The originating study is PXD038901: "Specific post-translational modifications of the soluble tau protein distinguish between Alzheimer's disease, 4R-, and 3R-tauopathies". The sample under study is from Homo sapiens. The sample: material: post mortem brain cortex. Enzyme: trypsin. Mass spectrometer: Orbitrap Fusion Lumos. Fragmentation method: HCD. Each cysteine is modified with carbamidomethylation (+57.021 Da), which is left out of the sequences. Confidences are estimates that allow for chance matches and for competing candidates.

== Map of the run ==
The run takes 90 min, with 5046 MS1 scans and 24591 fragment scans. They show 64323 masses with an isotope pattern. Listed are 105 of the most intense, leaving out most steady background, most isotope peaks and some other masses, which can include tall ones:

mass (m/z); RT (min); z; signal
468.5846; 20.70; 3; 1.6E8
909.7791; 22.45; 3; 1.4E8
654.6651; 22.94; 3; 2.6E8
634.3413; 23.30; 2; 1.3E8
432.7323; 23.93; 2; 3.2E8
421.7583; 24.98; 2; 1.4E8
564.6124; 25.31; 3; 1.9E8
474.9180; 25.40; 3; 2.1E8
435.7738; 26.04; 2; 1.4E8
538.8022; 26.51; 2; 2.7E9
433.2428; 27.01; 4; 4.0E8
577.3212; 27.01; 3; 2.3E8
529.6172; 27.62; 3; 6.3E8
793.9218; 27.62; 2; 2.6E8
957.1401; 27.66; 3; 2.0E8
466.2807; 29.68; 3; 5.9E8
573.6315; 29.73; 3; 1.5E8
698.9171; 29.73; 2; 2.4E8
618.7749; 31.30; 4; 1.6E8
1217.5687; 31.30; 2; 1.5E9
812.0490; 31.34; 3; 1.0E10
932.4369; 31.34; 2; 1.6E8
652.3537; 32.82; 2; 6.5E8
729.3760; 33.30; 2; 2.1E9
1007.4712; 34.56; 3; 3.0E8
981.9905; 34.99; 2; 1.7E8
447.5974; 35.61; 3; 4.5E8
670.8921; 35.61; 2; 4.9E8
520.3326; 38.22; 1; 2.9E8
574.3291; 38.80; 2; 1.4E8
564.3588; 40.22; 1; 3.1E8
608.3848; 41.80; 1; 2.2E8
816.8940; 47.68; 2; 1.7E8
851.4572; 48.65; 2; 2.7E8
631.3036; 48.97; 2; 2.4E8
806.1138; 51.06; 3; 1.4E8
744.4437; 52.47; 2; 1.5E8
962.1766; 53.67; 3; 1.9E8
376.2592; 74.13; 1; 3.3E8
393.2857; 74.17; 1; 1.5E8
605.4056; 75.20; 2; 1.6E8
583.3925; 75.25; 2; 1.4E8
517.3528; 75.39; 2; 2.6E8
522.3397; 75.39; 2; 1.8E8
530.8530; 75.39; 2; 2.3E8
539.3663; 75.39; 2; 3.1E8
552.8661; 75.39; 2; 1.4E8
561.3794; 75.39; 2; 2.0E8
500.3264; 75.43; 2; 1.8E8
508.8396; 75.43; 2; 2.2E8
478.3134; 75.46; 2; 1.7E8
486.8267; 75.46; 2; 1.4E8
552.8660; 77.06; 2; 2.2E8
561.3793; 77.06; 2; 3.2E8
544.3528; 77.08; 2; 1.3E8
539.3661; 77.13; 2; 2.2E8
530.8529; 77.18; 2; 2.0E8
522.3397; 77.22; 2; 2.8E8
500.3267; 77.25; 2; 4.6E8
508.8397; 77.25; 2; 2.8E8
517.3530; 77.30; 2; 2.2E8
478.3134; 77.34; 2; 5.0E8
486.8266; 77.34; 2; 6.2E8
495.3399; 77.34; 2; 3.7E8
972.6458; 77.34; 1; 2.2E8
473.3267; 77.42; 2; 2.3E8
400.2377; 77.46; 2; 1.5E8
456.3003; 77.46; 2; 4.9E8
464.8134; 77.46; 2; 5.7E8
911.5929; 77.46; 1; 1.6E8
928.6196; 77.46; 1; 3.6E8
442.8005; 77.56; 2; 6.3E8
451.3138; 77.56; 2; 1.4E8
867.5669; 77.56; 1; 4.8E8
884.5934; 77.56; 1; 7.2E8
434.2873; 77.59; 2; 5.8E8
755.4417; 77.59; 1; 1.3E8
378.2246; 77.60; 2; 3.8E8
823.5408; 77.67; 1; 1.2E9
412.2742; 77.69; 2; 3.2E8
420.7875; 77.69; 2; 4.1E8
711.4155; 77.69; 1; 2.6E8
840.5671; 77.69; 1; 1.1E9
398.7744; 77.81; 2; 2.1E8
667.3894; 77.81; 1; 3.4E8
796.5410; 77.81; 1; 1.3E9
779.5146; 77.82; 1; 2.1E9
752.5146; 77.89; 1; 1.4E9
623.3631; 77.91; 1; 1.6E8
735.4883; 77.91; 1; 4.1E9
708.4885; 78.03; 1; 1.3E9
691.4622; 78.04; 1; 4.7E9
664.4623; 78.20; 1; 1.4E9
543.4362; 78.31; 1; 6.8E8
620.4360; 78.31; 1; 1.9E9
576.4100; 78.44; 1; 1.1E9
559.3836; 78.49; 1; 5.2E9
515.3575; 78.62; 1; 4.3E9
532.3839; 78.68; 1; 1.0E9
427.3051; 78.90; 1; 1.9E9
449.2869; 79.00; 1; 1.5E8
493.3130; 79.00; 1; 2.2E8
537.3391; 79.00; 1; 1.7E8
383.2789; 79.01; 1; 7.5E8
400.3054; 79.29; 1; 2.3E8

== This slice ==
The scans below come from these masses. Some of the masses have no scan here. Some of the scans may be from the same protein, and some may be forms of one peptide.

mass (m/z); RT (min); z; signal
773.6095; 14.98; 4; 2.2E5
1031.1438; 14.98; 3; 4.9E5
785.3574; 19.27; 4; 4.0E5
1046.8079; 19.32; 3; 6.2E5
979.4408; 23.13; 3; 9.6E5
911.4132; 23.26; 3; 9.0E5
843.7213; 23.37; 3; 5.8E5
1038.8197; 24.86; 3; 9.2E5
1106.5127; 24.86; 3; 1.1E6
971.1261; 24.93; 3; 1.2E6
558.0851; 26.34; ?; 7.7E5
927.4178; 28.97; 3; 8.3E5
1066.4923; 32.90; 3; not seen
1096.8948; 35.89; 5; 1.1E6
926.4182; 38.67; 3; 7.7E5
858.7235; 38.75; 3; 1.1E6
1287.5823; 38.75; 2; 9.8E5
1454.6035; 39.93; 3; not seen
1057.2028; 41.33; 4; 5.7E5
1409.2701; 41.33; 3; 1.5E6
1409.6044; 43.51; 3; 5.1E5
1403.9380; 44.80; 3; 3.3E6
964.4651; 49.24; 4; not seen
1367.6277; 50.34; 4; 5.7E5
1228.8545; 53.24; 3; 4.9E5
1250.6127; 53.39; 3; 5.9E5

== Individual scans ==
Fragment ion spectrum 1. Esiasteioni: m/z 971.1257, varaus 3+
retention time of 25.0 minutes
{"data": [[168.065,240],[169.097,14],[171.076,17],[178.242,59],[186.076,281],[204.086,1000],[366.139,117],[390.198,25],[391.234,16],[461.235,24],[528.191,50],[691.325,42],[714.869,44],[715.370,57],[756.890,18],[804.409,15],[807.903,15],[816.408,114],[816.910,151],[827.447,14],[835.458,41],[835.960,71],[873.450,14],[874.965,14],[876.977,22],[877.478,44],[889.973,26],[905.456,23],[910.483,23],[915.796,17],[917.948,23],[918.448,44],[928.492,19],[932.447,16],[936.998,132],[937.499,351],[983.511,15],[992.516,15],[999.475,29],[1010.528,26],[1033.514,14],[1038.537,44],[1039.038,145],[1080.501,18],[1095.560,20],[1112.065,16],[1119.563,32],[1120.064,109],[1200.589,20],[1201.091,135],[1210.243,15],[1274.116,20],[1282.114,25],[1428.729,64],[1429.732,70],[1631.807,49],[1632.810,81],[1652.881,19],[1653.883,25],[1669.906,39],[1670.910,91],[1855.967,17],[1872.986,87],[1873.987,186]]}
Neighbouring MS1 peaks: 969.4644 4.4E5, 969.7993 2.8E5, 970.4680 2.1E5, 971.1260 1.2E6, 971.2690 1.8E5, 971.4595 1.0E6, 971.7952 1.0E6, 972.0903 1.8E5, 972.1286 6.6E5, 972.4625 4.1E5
Assigned peaks: y3 (390.198), y4 (461.235), y6 (691.325), y7 (804.409), y8 (905.456), y9 (1033.514), y13 (1428.729), y13++ (714.869), ox HexNAc-2H2O (168.065), ox HexNAc-H2O (186.076), ox HexNAc (204.086), ox HexHexNAc (366.139), ox Hex2HexNAc (528.191), Y0++ (835.458), Y1++ (936.998), Y2++ (1038.537), Y3++ (1119.563), Y4++ (1200.589), Y0 (1669.906), Y1 (1872.986), PA internal (169.097), y13++ isotope (715.370), Y0++ isotope (835.960), y13 isotope (1429.732), Y1 isotope (1873.987)
Best candidate: KIPAINQTITEANEK, glycosylated (about 1241 Da of glycan, composition uncertain)
Match confidence: fairly confident, 90%
From: Laminin subunit gamma-1 (LAMC1, P11047)

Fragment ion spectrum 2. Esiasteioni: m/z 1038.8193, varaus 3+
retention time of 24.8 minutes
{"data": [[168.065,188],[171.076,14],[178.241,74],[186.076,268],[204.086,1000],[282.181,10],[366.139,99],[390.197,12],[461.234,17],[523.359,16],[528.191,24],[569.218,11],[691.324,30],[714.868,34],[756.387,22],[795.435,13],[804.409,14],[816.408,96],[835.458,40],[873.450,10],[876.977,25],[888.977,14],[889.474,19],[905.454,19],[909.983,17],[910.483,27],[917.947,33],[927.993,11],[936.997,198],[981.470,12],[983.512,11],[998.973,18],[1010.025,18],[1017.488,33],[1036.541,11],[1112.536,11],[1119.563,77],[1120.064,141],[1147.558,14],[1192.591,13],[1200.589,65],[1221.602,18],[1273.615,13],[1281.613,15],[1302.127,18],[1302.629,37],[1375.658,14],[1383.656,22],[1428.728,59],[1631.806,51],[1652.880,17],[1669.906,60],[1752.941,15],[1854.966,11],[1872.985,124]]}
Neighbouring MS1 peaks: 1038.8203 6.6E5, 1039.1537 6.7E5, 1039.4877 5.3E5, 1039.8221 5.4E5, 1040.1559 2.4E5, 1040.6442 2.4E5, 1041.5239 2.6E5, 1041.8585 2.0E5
Assigned peaks: y3 (390.197), y4 (461.234), y6 (691.324), y7 (804.409), y8 (905.454), y10 (1147.558), y13 (1428.728), y13++ (714.868), b5 (523.359), ox HexNAc-2H2O (168.065), ox HexNAc-H2O (186.076), ox HexNAc (204.086), ox HexHexNAc (366.139), ox Hex2HexNAc (528.191), Y0++ (835.458), Y1++ (936.997), Y1+Fuc++ (1010.025), Y3++ (1119.563), Y4++ (1200.589), Y5++ (1281.613), Y0 (1669.906), Y1 (1872.985), IPA internal (282.181), Y3++ isotope (1120.064)
Best candidate: KIPAIN[Glycan:HexNAc4Hex3Fuc1]QTITEANEK
Match confidence: fairly confident, 90%
From: Laminin subunit gamma-1 (LAMC1, P11047)

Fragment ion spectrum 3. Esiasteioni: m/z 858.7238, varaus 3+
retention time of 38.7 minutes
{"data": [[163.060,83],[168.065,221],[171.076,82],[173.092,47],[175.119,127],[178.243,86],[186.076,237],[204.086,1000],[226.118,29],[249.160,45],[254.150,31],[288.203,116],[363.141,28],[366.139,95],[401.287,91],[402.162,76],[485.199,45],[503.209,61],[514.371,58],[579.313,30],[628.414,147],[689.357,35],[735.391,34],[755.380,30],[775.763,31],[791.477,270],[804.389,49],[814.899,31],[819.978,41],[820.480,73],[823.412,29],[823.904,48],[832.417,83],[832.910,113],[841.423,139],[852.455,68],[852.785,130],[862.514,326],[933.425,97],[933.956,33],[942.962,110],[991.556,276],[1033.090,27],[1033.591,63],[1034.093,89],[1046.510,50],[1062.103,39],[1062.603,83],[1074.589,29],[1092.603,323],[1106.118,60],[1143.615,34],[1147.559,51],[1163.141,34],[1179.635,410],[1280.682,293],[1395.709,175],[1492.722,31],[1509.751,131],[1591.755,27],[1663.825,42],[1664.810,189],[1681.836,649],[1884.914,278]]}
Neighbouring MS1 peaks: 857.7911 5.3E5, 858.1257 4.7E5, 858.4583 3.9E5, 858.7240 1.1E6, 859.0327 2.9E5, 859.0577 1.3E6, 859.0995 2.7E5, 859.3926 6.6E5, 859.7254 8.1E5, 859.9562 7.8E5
Assigned peaks: y1 (175.119), y2 (288.203), y3 (401.287), y4 (514.371), y5 (628.414), y6 (791.477), y7 (862.514), y8 (991.556), y9 (1092.603), y10 (1179.635), y11 (1280.682), y12 (1395.709), y13 (1509.751), y13++ (755.380), b2 (173.092), b4 (402.162), b5 (503.209), y9-H2O (1074.589), y12-H2O++ (689.357), y13-NH3 (1492.722), b5-H2O (485.199), ox HexNAc-2H2O (168.065), ox HexNAc-H2O (186.076), ox HexNAc (204.086), ox HexHexNAc (366.139), Y0++ (841.423), Y1++ (942.962), Y0 (1681.836), Y1 (1884.914)
Best candidate: TAN[Glycan:HexNAc2Hex3]DTSTEAYNLLLR
Match confidence: fairly confident, 90%
From: Laminin subunit gamma-1 (LAMC1, P11047)

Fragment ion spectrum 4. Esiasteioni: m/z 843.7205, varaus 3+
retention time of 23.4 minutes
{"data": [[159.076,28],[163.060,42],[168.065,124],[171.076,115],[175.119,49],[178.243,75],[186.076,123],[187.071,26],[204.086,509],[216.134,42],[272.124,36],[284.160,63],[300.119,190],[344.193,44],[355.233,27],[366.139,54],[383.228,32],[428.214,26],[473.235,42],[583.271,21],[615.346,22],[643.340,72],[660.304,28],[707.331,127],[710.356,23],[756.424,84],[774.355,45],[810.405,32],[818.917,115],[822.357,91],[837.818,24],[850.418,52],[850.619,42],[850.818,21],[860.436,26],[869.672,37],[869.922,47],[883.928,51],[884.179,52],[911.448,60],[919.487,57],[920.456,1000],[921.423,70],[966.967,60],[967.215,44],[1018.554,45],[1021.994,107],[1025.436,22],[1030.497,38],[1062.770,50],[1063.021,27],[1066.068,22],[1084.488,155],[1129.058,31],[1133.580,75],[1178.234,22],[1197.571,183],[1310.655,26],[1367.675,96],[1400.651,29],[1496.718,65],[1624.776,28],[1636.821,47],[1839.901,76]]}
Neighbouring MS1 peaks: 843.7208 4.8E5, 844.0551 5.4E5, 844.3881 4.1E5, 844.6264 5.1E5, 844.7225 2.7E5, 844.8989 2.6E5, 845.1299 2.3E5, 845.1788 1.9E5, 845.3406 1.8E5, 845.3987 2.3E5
Assigned peaks: y1 (175.119), b2 (216.134), b3 (344.193), b4 (473.235), b6 (643.340), b7 (756.424), b8 (919.487), b9 (1018.554), b10 (1133.580), a6 (615.346), ox HexNAc-2H2O (168.065), ox HexNAc-H2O (186.076), ox HexNAc (204.086), ox HexHexNAc (366.139), Y0++ (818.917), Y1++ (920.456), Y2++ (1021.994), Y0 (1636.821), Y1 (1839.901), AS internal (159.076), EG internal (187.071), VDG internal (272.124), QEGI internal (428.214)
Best candidate: SKQEGILYVDGASN[Glycan:HexNAc2Hex3]R
Match confidence: fairly confident, 90%
From: Laminin subunit alpha-2 (LAMA2, P24043)

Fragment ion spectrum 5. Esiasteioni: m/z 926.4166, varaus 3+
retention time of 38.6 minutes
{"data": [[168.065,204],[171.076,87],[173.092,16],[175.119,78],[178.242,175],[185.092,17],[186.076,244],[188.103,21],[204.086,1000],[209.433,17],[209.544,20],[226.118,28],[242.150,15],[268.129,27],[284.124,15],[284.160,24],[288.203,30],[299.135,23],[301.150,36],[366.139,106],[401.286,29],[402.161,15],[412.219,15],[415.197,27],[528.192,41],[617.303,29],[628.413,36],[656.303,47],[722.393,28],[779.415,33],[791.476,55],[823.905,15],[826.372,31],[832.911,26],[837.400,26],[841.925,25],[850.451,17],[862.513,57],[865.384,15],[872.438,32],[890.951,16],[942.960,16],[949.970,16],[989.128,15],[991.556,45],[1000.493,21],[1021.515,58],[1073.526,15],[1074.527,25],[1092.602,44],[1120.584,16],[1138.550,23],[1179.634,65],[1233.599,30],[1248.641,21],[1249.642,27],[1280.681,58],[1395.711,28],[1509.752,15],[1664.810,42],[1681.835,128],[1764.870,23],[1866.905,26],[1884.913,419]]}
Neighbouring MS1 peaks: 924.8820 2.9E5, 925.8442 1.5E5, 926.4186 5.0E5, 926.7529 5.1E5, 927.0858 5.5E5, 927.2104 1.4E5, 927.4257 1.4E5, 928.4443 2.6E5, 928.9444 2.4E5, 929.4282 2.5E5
Assigned peaks: y1 (175.119), y2 (288.203), y3 (401.286), y5 (628.413), y6 (791.476), y7 (862.513), y8 (991.556), y9 (1092.602), y10 (1179.634), y11 (1280.681), y12 (1395.711), y13 (1509.752), b2 (173.092), b4 (402.161), ox HexNAc-2H2O (168.065), ox HexNAc-H2O (186.076), ox HexNAc (204.086), ox HexHexNAc (366.139), ox Hex2HexNAc (528.192), Y1++ (942.960), Y0 (1681.835), Y1 (1884.913)
Best candidate: TAN[Glycan:HexNAc3Hex3]DTSTEAYNLLLR
Match confidence: fairly confident, 90%
From: Laminin subunit gamma-1 (LAMC1, P11047)

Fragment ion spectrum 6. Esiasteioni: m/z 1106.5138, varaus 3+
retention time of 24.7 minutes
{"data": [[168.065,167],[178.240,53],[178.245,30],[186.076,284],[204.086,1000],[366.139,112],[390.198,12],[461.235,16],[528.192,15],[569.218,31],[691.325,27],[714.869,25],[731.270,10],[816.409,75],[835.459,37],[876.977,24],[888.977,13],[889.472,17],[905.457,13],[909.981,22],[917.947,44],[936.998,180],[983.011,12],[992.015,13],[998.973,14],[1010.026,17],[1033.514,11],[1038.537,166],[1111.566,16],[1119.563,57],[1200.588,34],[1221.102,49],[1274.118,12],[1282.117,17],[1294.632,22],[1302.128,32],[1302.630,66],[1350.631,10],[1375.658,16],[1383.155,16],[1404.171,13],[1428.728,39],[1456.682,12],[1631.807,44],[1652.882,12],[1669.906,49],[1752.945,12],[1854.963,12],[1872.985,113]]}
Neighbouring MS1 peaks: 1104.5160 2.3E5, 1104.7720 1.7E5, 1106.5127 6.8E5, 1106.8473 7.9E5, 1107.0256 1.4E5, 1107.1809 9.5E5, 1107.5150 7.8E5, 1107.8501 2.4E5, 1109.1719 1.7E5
Assigned peaks: y3 (390.198), y4 (461.235), y6 (691.325), y8 (905.457), y9 (1033.514), y13 (1428.728), y13++ (714.869), ox HexNAc-2H2O (168.065), ox HexNAc-H2O (186.076), ox HexNAc (204.086), ox HexHexNAc (366.139), ox Hex2HexNAc (528.192), Y0++ (835.459), Y1++ (936.998), Y1+Fuc++ (1010.026), Y2++ (1038.537), Y2+Fuc++ (1111.566), Y3++ (1119.563), Y4++ (1200.588), Y0 (1669.906), Y1 (1872.985)
Best candidate: KIPAIN[Glycan:HexNAc5Hex3Fuc1]QTITEANEK
Match confidence: fairly confident, 90%
From: Laminin subunit gamma-1 (LAMC1, P11047)

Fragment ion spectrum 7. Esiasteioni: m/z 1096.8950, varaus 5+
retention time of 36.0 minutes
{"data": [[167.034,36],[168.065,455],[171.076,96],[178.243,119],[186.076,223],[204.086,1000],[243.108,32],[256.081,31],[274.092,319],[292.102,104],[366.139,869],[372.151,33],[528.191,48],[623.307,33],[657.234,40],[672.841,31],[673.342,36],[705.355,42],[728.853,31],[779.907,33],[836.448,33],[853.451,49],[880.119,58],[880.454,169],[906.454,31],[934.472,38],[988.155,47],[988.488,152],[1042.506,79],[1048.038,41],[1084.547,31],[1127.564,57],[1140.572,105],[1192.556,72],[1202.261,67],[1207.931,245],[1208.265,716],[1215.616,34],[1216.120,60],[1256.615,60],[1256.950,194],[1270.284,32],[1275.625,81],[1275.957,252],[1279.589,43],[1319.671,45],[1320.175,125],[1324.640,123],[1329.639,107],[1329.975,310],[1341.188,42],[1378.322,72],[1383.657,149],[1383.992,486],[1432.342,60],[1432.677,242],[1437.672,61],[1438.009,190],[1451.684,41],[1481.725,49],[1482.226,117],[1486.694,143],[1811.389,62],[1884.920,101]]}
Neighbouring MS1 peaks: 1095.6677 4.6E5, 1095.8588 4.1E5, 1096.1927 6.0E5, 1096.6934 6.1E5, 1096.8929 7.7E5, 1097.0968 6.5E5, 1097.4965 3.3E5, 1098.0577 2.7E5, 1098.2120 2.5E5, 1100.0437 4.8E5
Assigned peaks: y11++ (623.307), y12++ (672.841), y14++ (779.907), y15++ (836.448), b2 (243.108), b3 (372.151), b10 (1192.556), b11 (1279.589), b28-NH3++ (1482.226), ox HexNAc-2H2O (168.065), ox HexNAc-H2O (186.076), ox HexNAc (204.086), ox NeuAc-H2O (274.092), ox NeuAc (292.102), ox HexHexNAc (366.139), ox Hex2HexNAc (528.191), ox HexHexNAcNeuAc (657.234), Y1+++ (1207.931), Y1+Fuc+++ (1256.615), Y2+++ (1275.625), Y3+++ (1329.639), Y4+++ (1383.657), Y5+++ (1437.672), Y1++ (1811.389), y12++ isotope (673.342), Y1+++ isotope (1208.265), Y1+Fuc+++ isotope (1256.950), Y2+++ isotope (1275.957), Y3+++ isotope (1329.975), Y4+++ isotope (1383.992), Y5+++ isotope (1438.009)
Best candidate: NQELEDNVHISPN[Glycan:HexNAc4Hex5Fuc1NeuAc1]GSIITIVGTRPSNHGTYR as its M+2 isotope
Match confidence: fairly confident, 90%
From: Basement membrane-specific heparan sulfate proteoglycan core protein (HSPG2, P98160)

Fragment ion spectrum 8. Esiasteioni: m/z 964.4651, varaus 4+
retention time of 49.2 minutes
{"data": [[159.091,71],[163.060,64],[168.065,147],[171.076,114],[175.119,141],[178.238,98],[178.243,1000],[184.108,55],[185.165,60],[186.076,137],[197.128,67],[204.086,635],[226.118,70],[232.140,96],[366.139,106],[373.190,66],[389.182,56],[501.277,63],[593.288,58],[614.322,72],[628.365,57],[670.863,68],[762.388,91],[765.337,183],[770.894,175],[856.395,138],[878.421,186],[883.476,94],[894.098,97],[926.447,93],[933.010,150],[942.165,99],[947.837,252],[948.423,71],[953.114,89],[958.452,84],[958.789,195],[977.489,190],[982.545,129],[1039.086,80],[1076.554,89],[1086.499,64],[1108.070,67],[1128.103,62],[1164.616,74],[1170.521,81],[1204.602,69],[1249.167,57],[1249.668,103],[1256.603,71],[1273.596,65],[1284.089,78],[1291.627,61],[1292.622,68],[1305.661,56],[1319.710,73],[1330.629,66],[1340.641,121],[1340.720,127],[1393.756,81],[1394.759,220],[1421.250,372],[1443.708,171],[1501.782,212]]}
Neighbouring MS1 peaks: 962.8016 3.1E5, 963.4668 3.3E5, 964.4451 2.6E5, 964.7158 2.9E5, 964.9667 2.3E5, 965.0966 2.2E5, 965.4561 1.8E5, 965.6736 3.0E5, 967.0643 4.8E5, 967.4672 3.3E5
Assigned peaks: y1 (175.119), b6 (628.365), b11++ (614.322), b12 (1340.720), b12++ (670.863), b16++ (883.476), b17++ (933.010), b18++ (982.545), b19++ (1039.086), y13-NH3 (1394.759), ox HexNAc-2H2O (168.065), ox HexNAc-H2O (186.076), ox HexNAc (204.086), ox HexHexNAc (366.139), Y1+++ (947.837), Y0++ (1319.710), Y1++ (1421.250)
Best candidate: TDKGLLTFVDHLPVTQVVIGDTN[Glycan:HexNAc2Hex5]R
Match confidence: fairly confident, 90%
From: Contactin-associated protein 1 (CNTNAP1, P78357)

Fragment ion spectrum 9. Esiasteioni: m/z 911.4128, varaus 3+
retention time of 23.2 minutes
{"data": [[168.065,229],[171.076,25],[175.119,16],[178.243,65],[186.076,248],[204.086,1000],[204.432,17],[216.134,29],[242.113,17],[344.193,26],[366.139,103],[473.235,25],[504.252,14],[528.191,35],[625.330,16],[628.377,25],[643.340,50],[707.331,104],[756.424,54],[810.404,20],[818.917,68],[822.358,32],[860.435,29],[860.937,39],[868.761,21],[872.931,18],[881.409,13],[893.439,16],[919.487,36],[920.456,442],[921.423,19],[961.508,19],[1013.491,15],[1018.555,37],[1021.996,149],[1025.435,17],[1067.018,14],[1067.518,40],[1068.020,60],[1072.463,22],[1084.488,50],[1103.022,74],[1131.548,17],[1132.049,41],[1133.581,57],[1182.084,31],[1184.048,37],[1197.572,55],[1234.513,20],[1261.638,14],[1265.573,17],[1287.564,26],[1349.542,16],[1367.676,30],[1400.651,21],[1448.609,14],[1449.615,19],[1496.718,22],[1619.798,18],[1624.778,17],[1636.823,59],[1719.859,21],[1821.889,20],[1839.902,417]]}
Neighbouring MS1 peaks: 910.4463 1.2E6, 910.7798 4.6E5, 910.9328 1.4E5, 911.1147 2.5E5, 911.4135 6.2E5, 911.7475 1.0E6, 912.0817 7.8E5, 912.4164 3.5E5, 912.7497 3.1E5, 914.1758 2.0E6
Assigned peaks: y1 (175.119), y5 (504.252), y8 (881.409), b2 (216.134), b3 (344.193), b4 (473.235), b6 (643.340), b7 (756.424), b8 (919.487), b9 (1018.555), b10 (1133.581), b12 (1261.638), b6-H2O (625.330), ox HexNAc-2H2O (168.065), ox HexNAc-H2O (186.076), ox HexNAc (204.086), ox HexHexNAc (366.139), ox Hex2HexNAc (528.191), Y0++ (818.917), Y1++ (920.456), Y2++ (1021.996), Y3++ (1103.022), Y4++ (1184.048), Y0 (1636.823), Y1 (1839.902)
Best candidate: SKQEGILYVDGASN[Glycan:HexNAc3Hex3]R
Match confidence: fairly confident, 90%
From: Laminin subunit alpha-2 (LAMA2, P24043)

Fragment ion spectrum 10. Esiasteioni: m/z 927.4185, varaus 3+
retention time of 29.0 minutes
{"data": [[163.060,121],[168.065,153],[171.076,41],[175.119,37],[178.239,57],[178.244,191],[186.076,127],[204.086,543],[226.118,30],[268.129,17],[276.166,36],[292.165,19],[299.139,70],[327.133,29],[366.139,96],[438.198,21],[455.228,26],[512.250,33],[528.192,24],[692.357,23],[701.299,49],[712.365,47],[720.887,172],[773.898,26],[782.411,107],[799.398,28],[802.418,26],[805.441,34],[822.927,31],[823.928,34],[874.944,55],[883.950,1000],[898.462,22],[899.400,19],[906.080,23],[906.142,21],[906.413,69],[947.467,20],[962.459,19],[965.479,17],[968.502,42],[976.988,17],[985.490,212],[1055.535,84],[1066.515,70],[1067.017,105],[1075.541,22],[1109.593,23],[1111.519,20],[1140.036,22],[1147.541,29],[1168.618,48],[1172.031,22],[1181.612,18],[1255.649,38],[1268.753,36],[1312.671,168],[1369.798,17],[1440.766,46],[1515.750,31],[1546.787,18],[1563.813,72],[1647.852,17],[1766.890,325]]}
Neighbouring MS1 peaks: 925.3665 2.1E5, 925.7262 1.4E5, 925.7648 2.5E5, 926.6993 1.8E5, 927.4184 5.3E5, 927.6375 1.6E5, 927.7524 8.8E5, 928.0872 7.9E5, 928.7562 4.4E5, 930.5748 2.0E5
Assigned peaks: y1 (175.119), y2 (276.166), y10 (1109.593), b2 (327.133), b3 (455.228), b4 (512.250), b6 (712.365), b7 (799.398), b8 (962.459), b9 (1075.541), b3-NH3 (438.198), a2 (299.139), ox HexNAc-2H2O (168.065), ox HexNAc-H2O (186.076), ox HexNAc (204.086), ox HexHexNAc (366.139), ox Hex2HexNAc (528.192), Y0++ (782.411), Y1++ (883.950), Y2++ (985.490), Y3++ (1066.515), Y4++ (1147.541), Y0 (1563.813), Y1 (1766.890), YK internal (292.165), Y3++ isotope (1067.017)
Best candidate: YYKGSLSYLN[Glycan:HexNAc2Hex5]VTR
Match confidence: fairly confident, 90%
From: Cathepsin D (CTSD, P07339)

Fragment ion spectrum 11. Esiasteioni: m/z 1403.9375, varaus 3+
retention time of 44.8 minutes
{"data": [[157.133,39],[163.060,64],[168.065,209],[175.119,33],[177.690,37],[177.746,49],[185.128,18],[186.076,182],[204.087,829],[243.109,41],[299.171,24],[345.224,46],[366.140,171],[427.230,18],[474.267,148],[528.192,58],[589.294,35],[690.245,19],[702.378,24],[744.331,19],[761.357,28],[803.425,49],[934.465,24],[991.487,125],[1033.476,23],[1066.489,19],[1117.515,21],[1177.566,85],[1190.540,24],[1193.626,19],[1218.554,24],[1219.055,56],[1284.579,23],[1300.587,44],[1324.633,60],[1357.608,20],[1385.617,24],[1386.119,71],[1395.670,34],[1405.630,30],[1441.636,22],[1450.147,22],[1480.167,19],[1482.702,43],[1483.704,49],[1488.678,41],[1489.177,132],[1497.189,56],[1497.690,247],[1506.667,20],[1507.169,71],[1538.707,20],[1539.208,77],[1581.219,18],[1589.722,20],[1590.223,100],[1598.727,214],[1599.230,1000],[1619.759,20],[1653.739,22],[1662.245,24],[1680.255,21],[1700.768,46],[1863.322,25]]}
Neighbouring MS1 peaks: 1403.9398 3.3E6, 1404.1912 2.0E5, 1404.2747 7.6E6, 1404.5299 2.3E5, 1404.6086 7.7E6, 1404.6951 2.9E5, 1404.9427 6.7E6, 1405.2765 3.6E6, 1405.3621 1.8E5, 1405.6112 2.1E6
Assigned peaks: none made
Best candidate: no confident match

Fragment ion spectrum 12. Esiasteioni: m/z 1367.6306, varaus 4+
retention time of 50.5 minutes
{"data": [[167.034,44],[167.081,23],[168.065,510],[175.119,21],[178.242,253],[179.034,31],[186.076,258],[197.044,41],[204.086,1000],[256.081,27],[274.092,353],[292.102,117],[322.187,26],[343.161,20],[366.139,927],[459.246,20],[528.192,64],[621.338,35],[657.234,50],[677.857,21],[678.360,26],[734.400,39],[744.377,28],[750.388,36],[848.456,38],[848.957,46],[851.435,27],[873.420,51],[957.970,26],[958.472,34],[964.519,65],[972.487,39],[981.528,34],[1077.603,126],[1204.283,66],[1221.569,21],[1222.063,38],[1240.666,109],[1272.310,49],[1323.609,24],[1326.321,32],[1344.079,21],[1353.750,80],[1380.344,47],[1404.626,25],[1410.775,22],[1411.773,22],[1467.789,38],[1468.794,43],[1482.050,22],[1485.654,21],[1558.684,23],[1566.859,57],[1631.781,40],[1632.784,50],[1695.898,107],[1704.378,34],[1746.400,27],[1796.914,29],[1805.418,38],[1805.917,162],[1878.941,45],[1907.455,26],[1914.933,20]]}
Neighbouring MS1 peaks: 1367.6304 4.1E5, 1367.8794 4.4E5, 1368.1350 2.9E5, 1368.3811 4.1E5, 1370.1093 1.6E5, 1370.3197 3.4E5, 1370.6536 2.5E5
Assigned peaks: none made
Best candidate: none found

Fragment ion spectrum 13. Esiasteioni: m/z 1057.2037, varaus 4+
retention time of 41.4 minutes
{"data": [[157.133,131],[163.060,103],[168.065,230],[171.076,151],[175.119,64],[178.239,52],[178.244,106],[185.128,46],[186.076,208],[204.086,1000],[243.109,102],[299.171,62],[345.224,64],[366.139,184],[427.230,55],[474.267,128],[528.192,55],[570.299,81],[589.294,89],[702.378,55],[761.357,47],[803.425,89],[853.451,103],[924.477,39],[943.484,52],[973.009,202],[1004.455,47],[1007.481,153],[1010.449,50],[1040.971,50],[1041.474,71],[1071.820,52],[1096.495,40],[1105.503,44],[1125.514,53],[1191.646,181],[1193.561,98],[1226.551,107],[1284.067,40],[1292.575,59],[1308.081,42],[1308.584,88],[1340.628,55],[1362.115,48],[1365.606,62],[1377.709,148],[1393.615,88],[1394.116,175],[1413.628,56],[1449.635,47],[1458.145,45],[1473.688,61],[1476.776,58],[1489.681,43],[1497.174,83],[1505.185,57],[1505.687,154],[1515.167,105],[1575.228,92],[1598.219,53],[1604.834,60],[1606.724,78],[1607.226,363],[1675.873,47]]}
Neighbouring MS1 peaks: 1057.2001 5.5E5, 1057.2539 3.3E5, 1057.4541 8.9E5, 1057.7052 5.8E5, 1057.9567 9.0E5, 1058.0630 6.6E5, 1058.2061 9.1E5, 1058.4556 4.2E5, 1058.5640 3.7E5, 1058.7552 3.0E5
Assigned peaks: y1 (175.119), y3 (345.224), y4 (474.267), y5 (589.294), y6 (702.378), y7 (803.425), y9 (1007.481), y10 (1193.561), y11 (1340.628), y19++ (1096.495), b2 (185.128), b3 (299.171), b4 (427.230), b7 (761.357), b9 (1004.455), y9-CH4SO (943.484), a2 (157.133), ox HexNAc-2H2O (168.065), ox HexNAc-H2O (186.076), ox HexNAc (204.086), ox HexHexNAc (366.139), ox Hex2HexNAc (528.192), Y0++ (1505.185), Y1++ (1606.724), NQ internal (243.109), Y0++ isotope (1505.687)
Best candidate: AINQGNYGWQAGN[Glycan:HexNAc2Hex5]HSAFWGM[Oxidation]TLDEGIR
Match confidence: fairly confident, 90%
From: Tubulointerstitial nephritis antigen-like (TINAGL1, Q9GZM7)

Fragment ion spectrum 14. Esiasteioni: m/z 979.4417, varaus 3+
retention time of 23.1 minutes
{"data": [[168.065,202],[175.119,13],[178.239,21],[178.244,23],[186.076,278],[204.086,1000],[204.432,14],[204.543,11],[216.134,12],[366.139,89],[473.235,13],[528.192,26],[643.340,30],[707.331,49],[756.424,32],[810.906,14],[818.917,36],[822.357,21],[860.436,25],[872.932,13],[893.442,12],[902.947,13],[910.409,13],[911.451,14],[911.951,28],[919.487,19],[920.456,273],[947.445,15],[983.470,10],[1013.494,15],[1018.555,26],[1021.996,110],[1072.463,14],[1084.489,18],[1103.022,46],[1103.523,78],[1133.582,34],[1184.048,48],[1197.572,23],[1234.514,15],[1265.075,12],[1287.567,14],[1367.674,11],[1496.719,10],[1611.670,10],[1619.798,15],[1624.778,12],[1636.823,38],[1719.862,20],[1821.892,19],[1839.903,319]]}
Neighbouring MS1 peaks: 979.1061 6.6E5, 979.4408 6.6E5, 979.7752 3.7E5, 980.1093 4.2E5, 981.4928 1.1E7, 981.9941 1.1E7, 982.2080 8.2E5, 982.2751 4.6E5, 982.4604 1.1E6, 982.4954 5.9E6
Assigned peaks: y1 (175.119), b2 (216.134), b4 (473.235), b6 (643.340), b7 (756.424), b8 (919.487), b9 (1018.555), b10 (1133.582), ox HexNAc-2H2O (168.065), ox HexNAc-H2O (186.076), ox HexNAc (204.086), ox HexHexNAc (366.139), ox Hex2HexNAc (528.192), Y0++ (818.917), Y1++ (920.456), Y2++ (1021.996), Y3++ (1103.022), Y4++ (1184.048), Y5++ (1265.075), Y0 (1636.823), Y1 (1839.903), Y3++ isotope (1103.523)
Best candidate: SKQEGILYVDGASN[Glycan:HexNAc4Hex3]R as its M+1 isotope
Match confidence: fairly confident, 90%
From: Laminin subunit alpha-2 (LAMA2, P24043)

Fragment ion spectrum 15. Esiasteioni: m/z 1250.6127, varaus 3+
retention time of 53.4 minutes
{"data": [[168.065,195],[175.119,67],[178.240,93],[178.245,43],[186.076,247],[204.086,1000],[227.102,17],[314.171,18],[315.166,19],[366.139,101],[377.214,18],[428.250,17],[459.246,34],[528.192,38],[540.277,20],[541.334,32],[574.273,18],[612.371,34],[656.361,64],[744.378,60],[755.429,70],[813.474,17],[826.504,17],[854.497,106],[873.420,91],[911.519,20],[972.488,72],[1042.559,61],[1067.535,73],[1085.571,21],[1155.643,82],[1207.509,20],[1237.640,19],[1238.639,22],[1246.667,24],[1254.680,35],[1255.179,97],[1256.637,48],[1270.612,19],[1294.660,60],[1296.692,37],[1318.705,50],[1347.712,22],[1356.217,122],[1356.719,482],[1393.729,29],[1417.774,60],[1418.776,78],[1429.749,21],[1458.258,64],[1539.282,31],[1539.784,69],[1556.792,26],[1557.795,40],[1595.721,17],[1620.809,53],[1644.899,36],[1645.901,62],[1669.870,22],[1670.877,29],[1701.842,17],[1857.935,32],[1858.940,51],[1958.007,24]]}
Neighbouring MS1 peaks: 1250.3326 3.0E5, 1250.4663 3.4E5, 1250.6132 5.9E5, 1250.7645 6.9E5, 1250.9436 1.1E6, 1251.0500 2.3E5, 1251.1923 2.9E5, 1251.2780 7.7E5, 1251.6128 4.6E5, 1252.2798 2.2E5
Assigned peaks: y1 (175.119), y3 (377.214), y4 (540.277), b3 (315.166), b4 (428.250), b5 (541.334), b6 (656.361), b7 (755.429), b8 (854.497), b9 (911.519), b10 (1042.559), b11 (1155.643), b12 (1318.705), b13 (1417.774), b16 (1644.899), a8 (826.504), ox HexNAc-2H2O (168.065), ox HexNAc-H2O (186.076), ox HexNAc (204.086), ox HexHexNAc (366.139), ox Hex2HexNAc (528.192), Y0++ (1254.680), Y1++ (1356.217), DVV internal (314.171), Y0++ isotope (1255.179), b13 isotope (1418.776), b16 isotope (1645.901)
Best candidate: KADILDVVGMLYVGGLPINYTTR, glycosylated (about 1241 Da of glycan, composition uncertain)
Match confidence: fairly confident, 90%
From: Laminin subunit alpha-2 (LAMA2, P24043)

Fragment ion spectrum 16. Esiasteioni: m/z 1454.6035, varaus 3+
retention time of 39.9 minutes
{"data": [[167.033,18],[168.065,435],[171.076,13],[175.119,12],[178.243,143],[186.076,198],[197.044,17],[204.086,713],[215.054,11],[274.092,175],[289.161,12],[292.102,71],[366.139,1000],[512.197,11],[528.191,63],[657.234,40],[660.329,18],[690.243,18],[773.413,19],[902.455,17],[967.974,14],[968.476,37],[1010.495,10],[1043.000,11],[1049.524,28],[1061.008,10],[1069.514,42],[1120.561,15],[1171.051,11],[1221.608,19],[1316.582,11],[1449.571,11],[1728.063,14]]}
Assigned peaks: y1 (175.119), y2 (289.161), y5 (660.329), y6 (773.413), y7 (902.455), y8 (1049.524), y9 (1120.561), y10 (1221.608), ox HexNAc-2H2O (168.065), ox HexNAc-H2O (186.076), ox HexNAc (204.086), ox NeuAc-H2O (274.092), ox NeuAc (292.102), ox HexHexNAc (366.139), ox HexHexNAcFuc (512.197), ox Hex2HexNAc (528.191), ox HexHexNAcNeuAc (657.234), Y0++ (967.974), Y1++ (1069.514), Y2++ (1171.051), Y0++ isotope (968.476)
Best candidate: TLAGEN[Glycan:HexNAc5Hex6Fuc1NeuAc1]QTAFEIEELNR as its M+2 isotope
Match confidence: fairly confident, 90%
From: Laminin subunit gamma-1 (LAMC1, P11047)

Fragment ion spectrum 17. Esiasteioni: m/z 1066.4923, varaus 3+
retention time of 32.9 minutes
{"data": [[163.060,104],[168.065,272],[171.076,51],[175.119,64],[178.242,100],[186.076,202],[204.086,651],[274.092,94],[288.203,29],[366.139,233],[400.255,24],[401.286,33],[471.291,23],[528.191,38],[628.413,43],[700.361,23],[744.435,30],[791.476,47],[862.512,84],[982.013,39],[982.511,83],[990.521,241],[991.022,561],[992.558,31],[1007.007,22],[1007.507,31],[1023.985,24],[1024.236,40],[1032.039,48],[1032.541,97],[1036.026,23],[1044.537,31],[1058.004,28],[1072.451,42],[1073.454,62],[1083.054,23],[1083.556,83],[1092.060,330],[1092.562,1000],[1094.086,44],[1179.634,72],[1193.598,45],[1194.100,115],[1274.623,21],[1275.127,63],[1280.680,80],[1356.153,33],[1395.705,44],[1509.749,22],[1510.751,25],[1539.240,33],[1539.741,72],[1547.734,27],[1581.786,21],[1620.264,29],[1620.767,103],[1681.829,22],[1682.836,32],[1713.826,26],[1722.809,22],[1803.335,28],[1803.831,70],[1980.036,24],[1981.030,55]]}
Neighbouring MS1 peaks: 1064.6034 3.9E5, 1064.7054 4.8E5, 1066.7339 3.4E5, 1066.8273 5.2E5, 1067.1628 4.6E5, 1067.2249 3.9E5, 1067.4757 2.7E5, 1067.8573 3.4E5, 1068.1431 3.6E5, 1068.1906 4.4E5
Assigned peaks: y1 (175.119), y2 (288.203), y3 (401.286), y5 (628.413), y6 (791.476), y7 (862.512), y10 (1179.634), y11 (1280.680), y12 (1395.705), y13 (1509.749), y15 (1681.829), b4 (400.255), b5 (471.291), b7 (700.361), ox HexNAc-2H2O (168.065), ox HexNAc-H2O (186.076), ox HexNAc (204.086), ox HexHexNAc (366.139), ox Hex2HexNAc (528.191), Y0++ (990.521), Y1++ (1092.060), Y2++ (1193.598), Y3++ (1274.623), Y0 (1980.036), Y0++ isotope (991.022), Y2++ isotope (1194.100), y13 isotope (1510.751), y15 isotope (1682.836), Y0 isotope (1981.030)
Best candidate: VAKTANDTSTEAYNLLLR, glycosylated (about 1216 Da of glycan, composition uncertain), taking the precursor as the M+1 isotope peak
Match confidence: fairly confident, 90%
From: Laminin subunit gamma-1 (LAMC1, P11047)

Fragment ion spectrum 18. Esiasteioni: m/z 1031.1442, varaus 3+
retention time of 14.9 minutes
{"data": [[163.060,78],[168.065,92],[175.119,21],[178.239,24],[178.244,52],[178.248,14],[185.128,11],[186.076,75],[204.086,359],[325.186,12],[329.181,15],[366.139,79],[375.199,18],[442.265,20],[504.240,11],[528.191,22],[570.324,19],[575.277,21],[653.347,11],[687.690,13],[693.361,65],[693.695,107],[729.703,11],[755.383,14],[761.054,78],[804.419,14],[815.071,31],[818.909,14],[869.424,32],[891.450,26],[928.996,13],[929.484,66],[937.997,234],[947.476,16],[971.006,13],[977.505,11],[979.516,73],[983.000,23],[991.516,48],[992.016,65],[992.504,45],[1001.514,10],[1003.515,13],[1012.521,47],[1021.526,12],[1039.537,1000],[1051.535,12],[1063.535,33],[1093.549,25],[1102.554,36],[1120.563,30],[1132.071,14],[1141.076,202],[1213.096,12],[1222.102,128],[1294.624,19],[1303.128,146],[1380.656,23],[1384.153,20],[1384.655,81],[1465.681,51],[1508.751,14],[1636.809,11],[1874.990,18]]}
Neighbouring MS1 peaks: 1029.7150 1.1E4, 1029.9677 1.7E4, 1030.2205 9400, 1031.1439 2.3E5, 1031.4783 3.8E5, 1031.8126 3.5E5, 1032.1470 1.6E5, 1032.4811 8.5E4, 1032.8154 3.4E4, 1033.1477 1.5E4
Assigned peaks: y1 (175.119), y3 (375.199), y4 (504.240), y5 (575.277), y7 (804.419), y8 (891.450), y9 (992.504), y10 (1063.535), y12++ (653.347), b2 (185.128), b5 (442.265), b6 (570.324), b4-H2O (325.186), ox HexNAc-2H2O (168.065), ox HexNAc-H2O (186.076), ox HexNAc (204.086), ox HexHexNAc (366.139), ox Hex2HexNAc (528.191), Y1+++ (693.361), Y2+++ (761.054), Y3+++ (815.071), Y0++ (937.997), Y1++ (1039.537), Y2++ (1141.076), Y3++ (1222.102), Y4++ (1303.128), Y5++ (1384.153), Y0 (1874.990), KAE internal (329.181), Y1+++ isotope (693.695)
Best candidate: IASAVQKN[Glycan:HexNAc2Hex5]ATSTKAEAER
Match confidence: fairly confident, 90%
From: Laminin subunit gamma-1 (LAMC1, P11047)

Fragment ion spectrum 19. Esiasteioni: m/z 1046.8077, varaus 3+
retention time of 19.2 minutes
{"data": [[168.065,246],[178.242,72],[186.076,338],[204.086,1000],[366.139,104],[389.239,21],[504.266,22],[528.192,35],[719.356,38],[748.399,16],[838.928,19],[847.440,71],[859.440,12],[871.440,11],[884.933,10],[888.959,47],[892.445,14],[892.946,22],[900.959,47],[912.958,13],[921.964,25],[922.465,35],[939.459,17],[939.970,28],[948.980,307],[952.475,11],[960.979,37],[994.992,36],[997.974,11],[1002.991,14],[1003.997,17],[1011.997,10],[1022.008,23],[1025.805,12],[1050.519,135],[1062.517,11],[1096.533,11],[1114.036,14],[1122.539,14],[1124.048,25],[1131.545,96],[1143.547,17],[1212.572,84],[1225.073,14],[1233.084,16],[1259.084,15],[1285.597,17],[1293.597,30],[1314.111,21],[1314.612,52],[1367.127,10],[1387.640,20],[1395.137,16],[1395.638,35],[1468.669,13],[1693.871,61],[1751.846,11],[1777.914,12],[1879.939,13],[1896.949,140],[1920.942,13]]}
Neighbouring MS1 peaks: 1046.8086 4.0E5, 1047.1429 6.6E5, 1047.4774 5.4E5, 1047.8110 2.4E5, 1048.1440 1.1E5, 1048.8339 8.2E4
Assigned peaks: y3 (389.239), y4 (504.266), y6 (719.356), b6 (748.399), ox HexNAc-2H2O (168.065), ox HexNAc-H2O (186.076), ox HexNAc (204.086), ox HexHexNAc (366.139), ox Hex2HexNAc (528.192), Y0++ (847.440), Y1++ (948.980), Y1+Fuc++ (1022.008), Y2++ (1050.519), Y3++ (1131.545), Y4++ (1212.572), Y5++ (1293.597), Y0 (1693.871), Y1 (1896.949)
Best candidate: KYEQAKN[Glycan:HexNAc4Hex3Fuc1]ISQDLEK
Match confidence: fairly confident, 90%
From: Laminin subunit gamma-1 (LAMC1, P11047)

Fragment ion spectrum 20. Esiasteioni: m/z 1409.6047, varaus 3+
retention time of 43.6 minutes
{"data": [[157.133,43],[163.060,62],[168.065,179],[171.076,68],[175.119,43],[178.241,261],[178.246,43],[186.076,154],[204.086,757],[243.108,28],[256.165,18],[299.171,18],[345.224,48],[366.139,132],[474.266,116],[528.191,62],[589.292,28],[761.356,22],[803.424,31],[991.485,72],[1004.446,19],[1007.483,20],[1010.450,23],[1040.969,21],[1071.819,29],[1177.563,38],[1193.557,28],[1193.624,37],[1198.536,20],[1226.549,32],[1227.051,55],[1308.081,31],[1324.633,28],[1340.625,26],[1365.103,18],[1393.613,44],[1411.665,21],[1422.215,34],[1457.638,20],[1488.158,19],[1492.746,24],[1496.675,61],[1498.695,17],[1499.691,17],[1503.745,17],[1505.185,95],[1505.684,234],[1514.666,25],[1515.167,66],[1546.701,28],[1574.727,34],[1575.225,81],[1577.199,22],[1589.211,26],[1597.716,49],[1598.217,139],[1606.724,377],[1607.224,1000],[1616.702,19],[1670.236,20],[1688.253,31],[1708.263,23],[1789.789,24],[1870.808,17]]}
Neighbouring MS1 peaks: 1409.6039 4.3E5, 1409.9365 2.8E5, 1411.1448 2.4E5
Assigned peaks: y1 (175.119), y3 (345.224), y4 (474.266), y5 (589.292), y7 (803.424), y9 (1007.483), y10 (1193.557), y11 (1340.625), y12 (1411.665), y13 (1498.695), b3 (299.171), b7 (761.356), y16-NH3 (1789.789), a2 (157.133), ox HexNAc-2H2O (168.065), ox HexNAc-H2O (186.076), ox HexNAc (204.086), ox HexHexNAc (366.139), ox Hex2HexNAc (528.191), Y0++ (1505.185), Y1++ (1606.724), Y2++ (1708.263), NQ internal (243.108), y13 isotope (1499.691), Y0++ isotope (1505.684), Y1++ isotope (1607.224)
Best candidate: AINQGNYGWQAGN[Glycan:HexNAc2Hex5]HSAFWGM[Oxidation]TLDEGIR as its M+1 isotope
Match confidence: fairly confident, 90%
From: Tubulointerstitial nephritis antigen-like (TINAGL1, Q9GZM7)

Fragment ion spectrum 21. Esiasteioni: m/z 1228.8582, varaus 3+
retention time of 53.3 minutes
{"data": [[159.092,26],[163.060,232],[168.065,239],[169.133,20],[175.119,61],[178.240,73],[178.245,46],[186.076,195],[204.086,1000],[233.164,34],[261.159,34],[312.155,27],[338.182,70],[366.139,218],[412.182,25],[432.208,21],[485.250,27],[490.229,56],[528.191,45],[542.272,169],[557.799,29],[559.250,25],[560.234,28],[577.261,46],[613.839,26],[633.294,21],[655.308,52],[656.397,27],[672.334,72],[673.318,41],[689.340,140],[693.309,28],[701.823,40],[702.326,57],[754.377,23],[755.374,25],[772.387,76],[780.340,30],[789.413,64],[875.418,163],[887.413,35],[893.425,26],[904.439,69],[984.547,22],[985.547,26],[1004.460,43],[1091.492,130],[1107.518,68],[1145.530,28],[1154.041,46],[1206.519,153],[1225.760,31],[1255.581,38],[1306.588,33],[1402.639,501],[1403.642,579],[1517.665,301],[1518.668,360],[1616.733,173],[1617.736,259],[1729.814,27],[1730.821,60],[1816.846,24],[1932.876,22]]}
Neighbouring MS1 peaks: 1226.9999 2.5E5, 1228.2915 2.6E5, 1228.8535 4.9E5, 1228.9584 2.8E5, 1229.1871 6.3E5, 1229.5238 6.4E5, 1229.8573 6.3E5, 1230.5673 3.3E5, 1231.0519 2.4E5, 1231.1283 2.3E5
Assigned peaks: none made
Best candidate: no reliable match

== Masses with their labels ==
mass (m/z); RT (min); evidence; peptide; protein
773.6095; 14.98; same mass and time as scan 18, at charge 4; IASAVQKN[Glycan:HexNAc2Hex5]ATSTKAEAER; LAMC1
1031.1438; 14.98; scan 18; IASAVQKN[Glycan:HexNAc2Hex5]ATSTKAEAER; LAMC1
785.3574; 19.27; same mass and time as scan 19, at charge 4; KYEQAKN[Glycan:HexNAc4Hex3Fuc1]ISQDLEK; LAMC1
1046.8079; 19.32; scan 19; KYEQAKN[Glycan:HexNAc4Hex3Fuc1]ISQDLEK; LAMC1
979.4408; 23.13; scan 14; SKQEGILYVDGASN[Glycan:HexNAc4Hex3]R as its M+1 isotope; LAMA2
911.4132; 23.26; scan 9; SKQEGILYVDGASN[Glycan:HexNAc3Hex3]R; LAMA2
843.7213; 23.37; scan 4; SKQEGILYVDGASN[Glycan:HexNAc2Hex3]R; LAMA2
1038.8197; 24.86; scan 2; KIPAIN[Glycan:HexNAc4Hex3Fuc1]QTITEANEK; LAMC1
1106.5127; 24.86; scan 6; KIPAIN[Glycan:HexNAc5Hex3Fuc1]QTITEANEK; LAMC1
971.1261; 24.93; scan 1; KIPAINQTITEANEK plus an N-glycan near 1241 Da; its composition is open; LAMC1
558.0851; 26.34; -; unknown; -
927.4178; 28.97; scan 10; YYKGSLSYLN[Glycan:HexNAc2Hex5]VTR; CTSD
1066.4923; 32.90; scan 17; VAKTANDTSTEAYNLLLR carrying about 1216 Da of N-glycan of unsettled composition, taking the precursor as the M+1 isotope peak; LAMC1
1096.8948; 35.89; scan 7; NQELEDNVHISPN[Glycan:HexNAc4Hex5Fuc1NeuAc1]GSIITIVGTRPSNHGTYR as its M+2 isotope; HSPG2
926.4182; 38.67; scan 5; TAN[Glycan:HexNAc3Hex3]DTSTEAYNLLLR; LAMC1
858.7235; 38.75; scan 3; TAN[Glycan:HexNAc2Hex3]DTSTEAYNLLLR; LAMC1
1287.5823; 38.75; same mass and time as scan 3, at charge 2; TAN[Glycan:HexNAc2Hex3]DTSTEAYNLLLR; LAMC1
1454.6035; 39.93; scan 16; TLAGEN[Glycan:HexNAc5Hex6Fuc1NeuAc1]QTAFEIEELNR as its M+2 isotope; LAMC1
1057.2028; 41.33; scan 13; AINQGNYGWQAGN[Glycan:HexNAc2Hex5]HSAFWGM[Oxidation]TLDEGIR; TINAGL1
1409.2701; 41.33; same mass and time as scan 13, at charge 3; AINQGNYGWQAGN[Glycan:HexNAc2Hex5]HSAFWGM[Oxidation]TLDEGIR; TINAGL1
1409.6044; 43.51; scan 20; AINQGNYGWQAGN[Glycan:HexNAc2Hex5]HSAFWGM[Oxidation]TLDEGIR as its M+1 isotope; TINAGL1
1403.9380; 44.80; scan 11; unknown; -
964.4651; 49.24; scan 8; TDKGLLTFVDHLPVTQVVIGDTN[Glycan:HexNAc2Hex5]R; CNTNAP1
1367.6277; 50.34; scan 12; unknown; -
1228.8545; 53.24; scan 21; unknown; -
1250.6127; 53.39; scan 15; KADILDVVGMLYVGGLPINYTTR, glycosylated (about 1241 Da of glycan, composition uncertain); LAMA2

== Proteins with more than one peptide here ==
- Scans 1, 2, 3, 5, 6, 16, 17, 18 and 19: 6 peptides of Laminin subunit gamma-1 (LAMC1, P11047). These scans cover residues 1200-1248, 1390-1404 and 1432-1449 of its 1609 residues.
- Scans 4, 9, 14 and 15: 2 peptides of Laminin subunit alpha-2 (LAMA2, P24043). These scans cover residues 2855-2869 and 2875-2897 of its 3122 residues.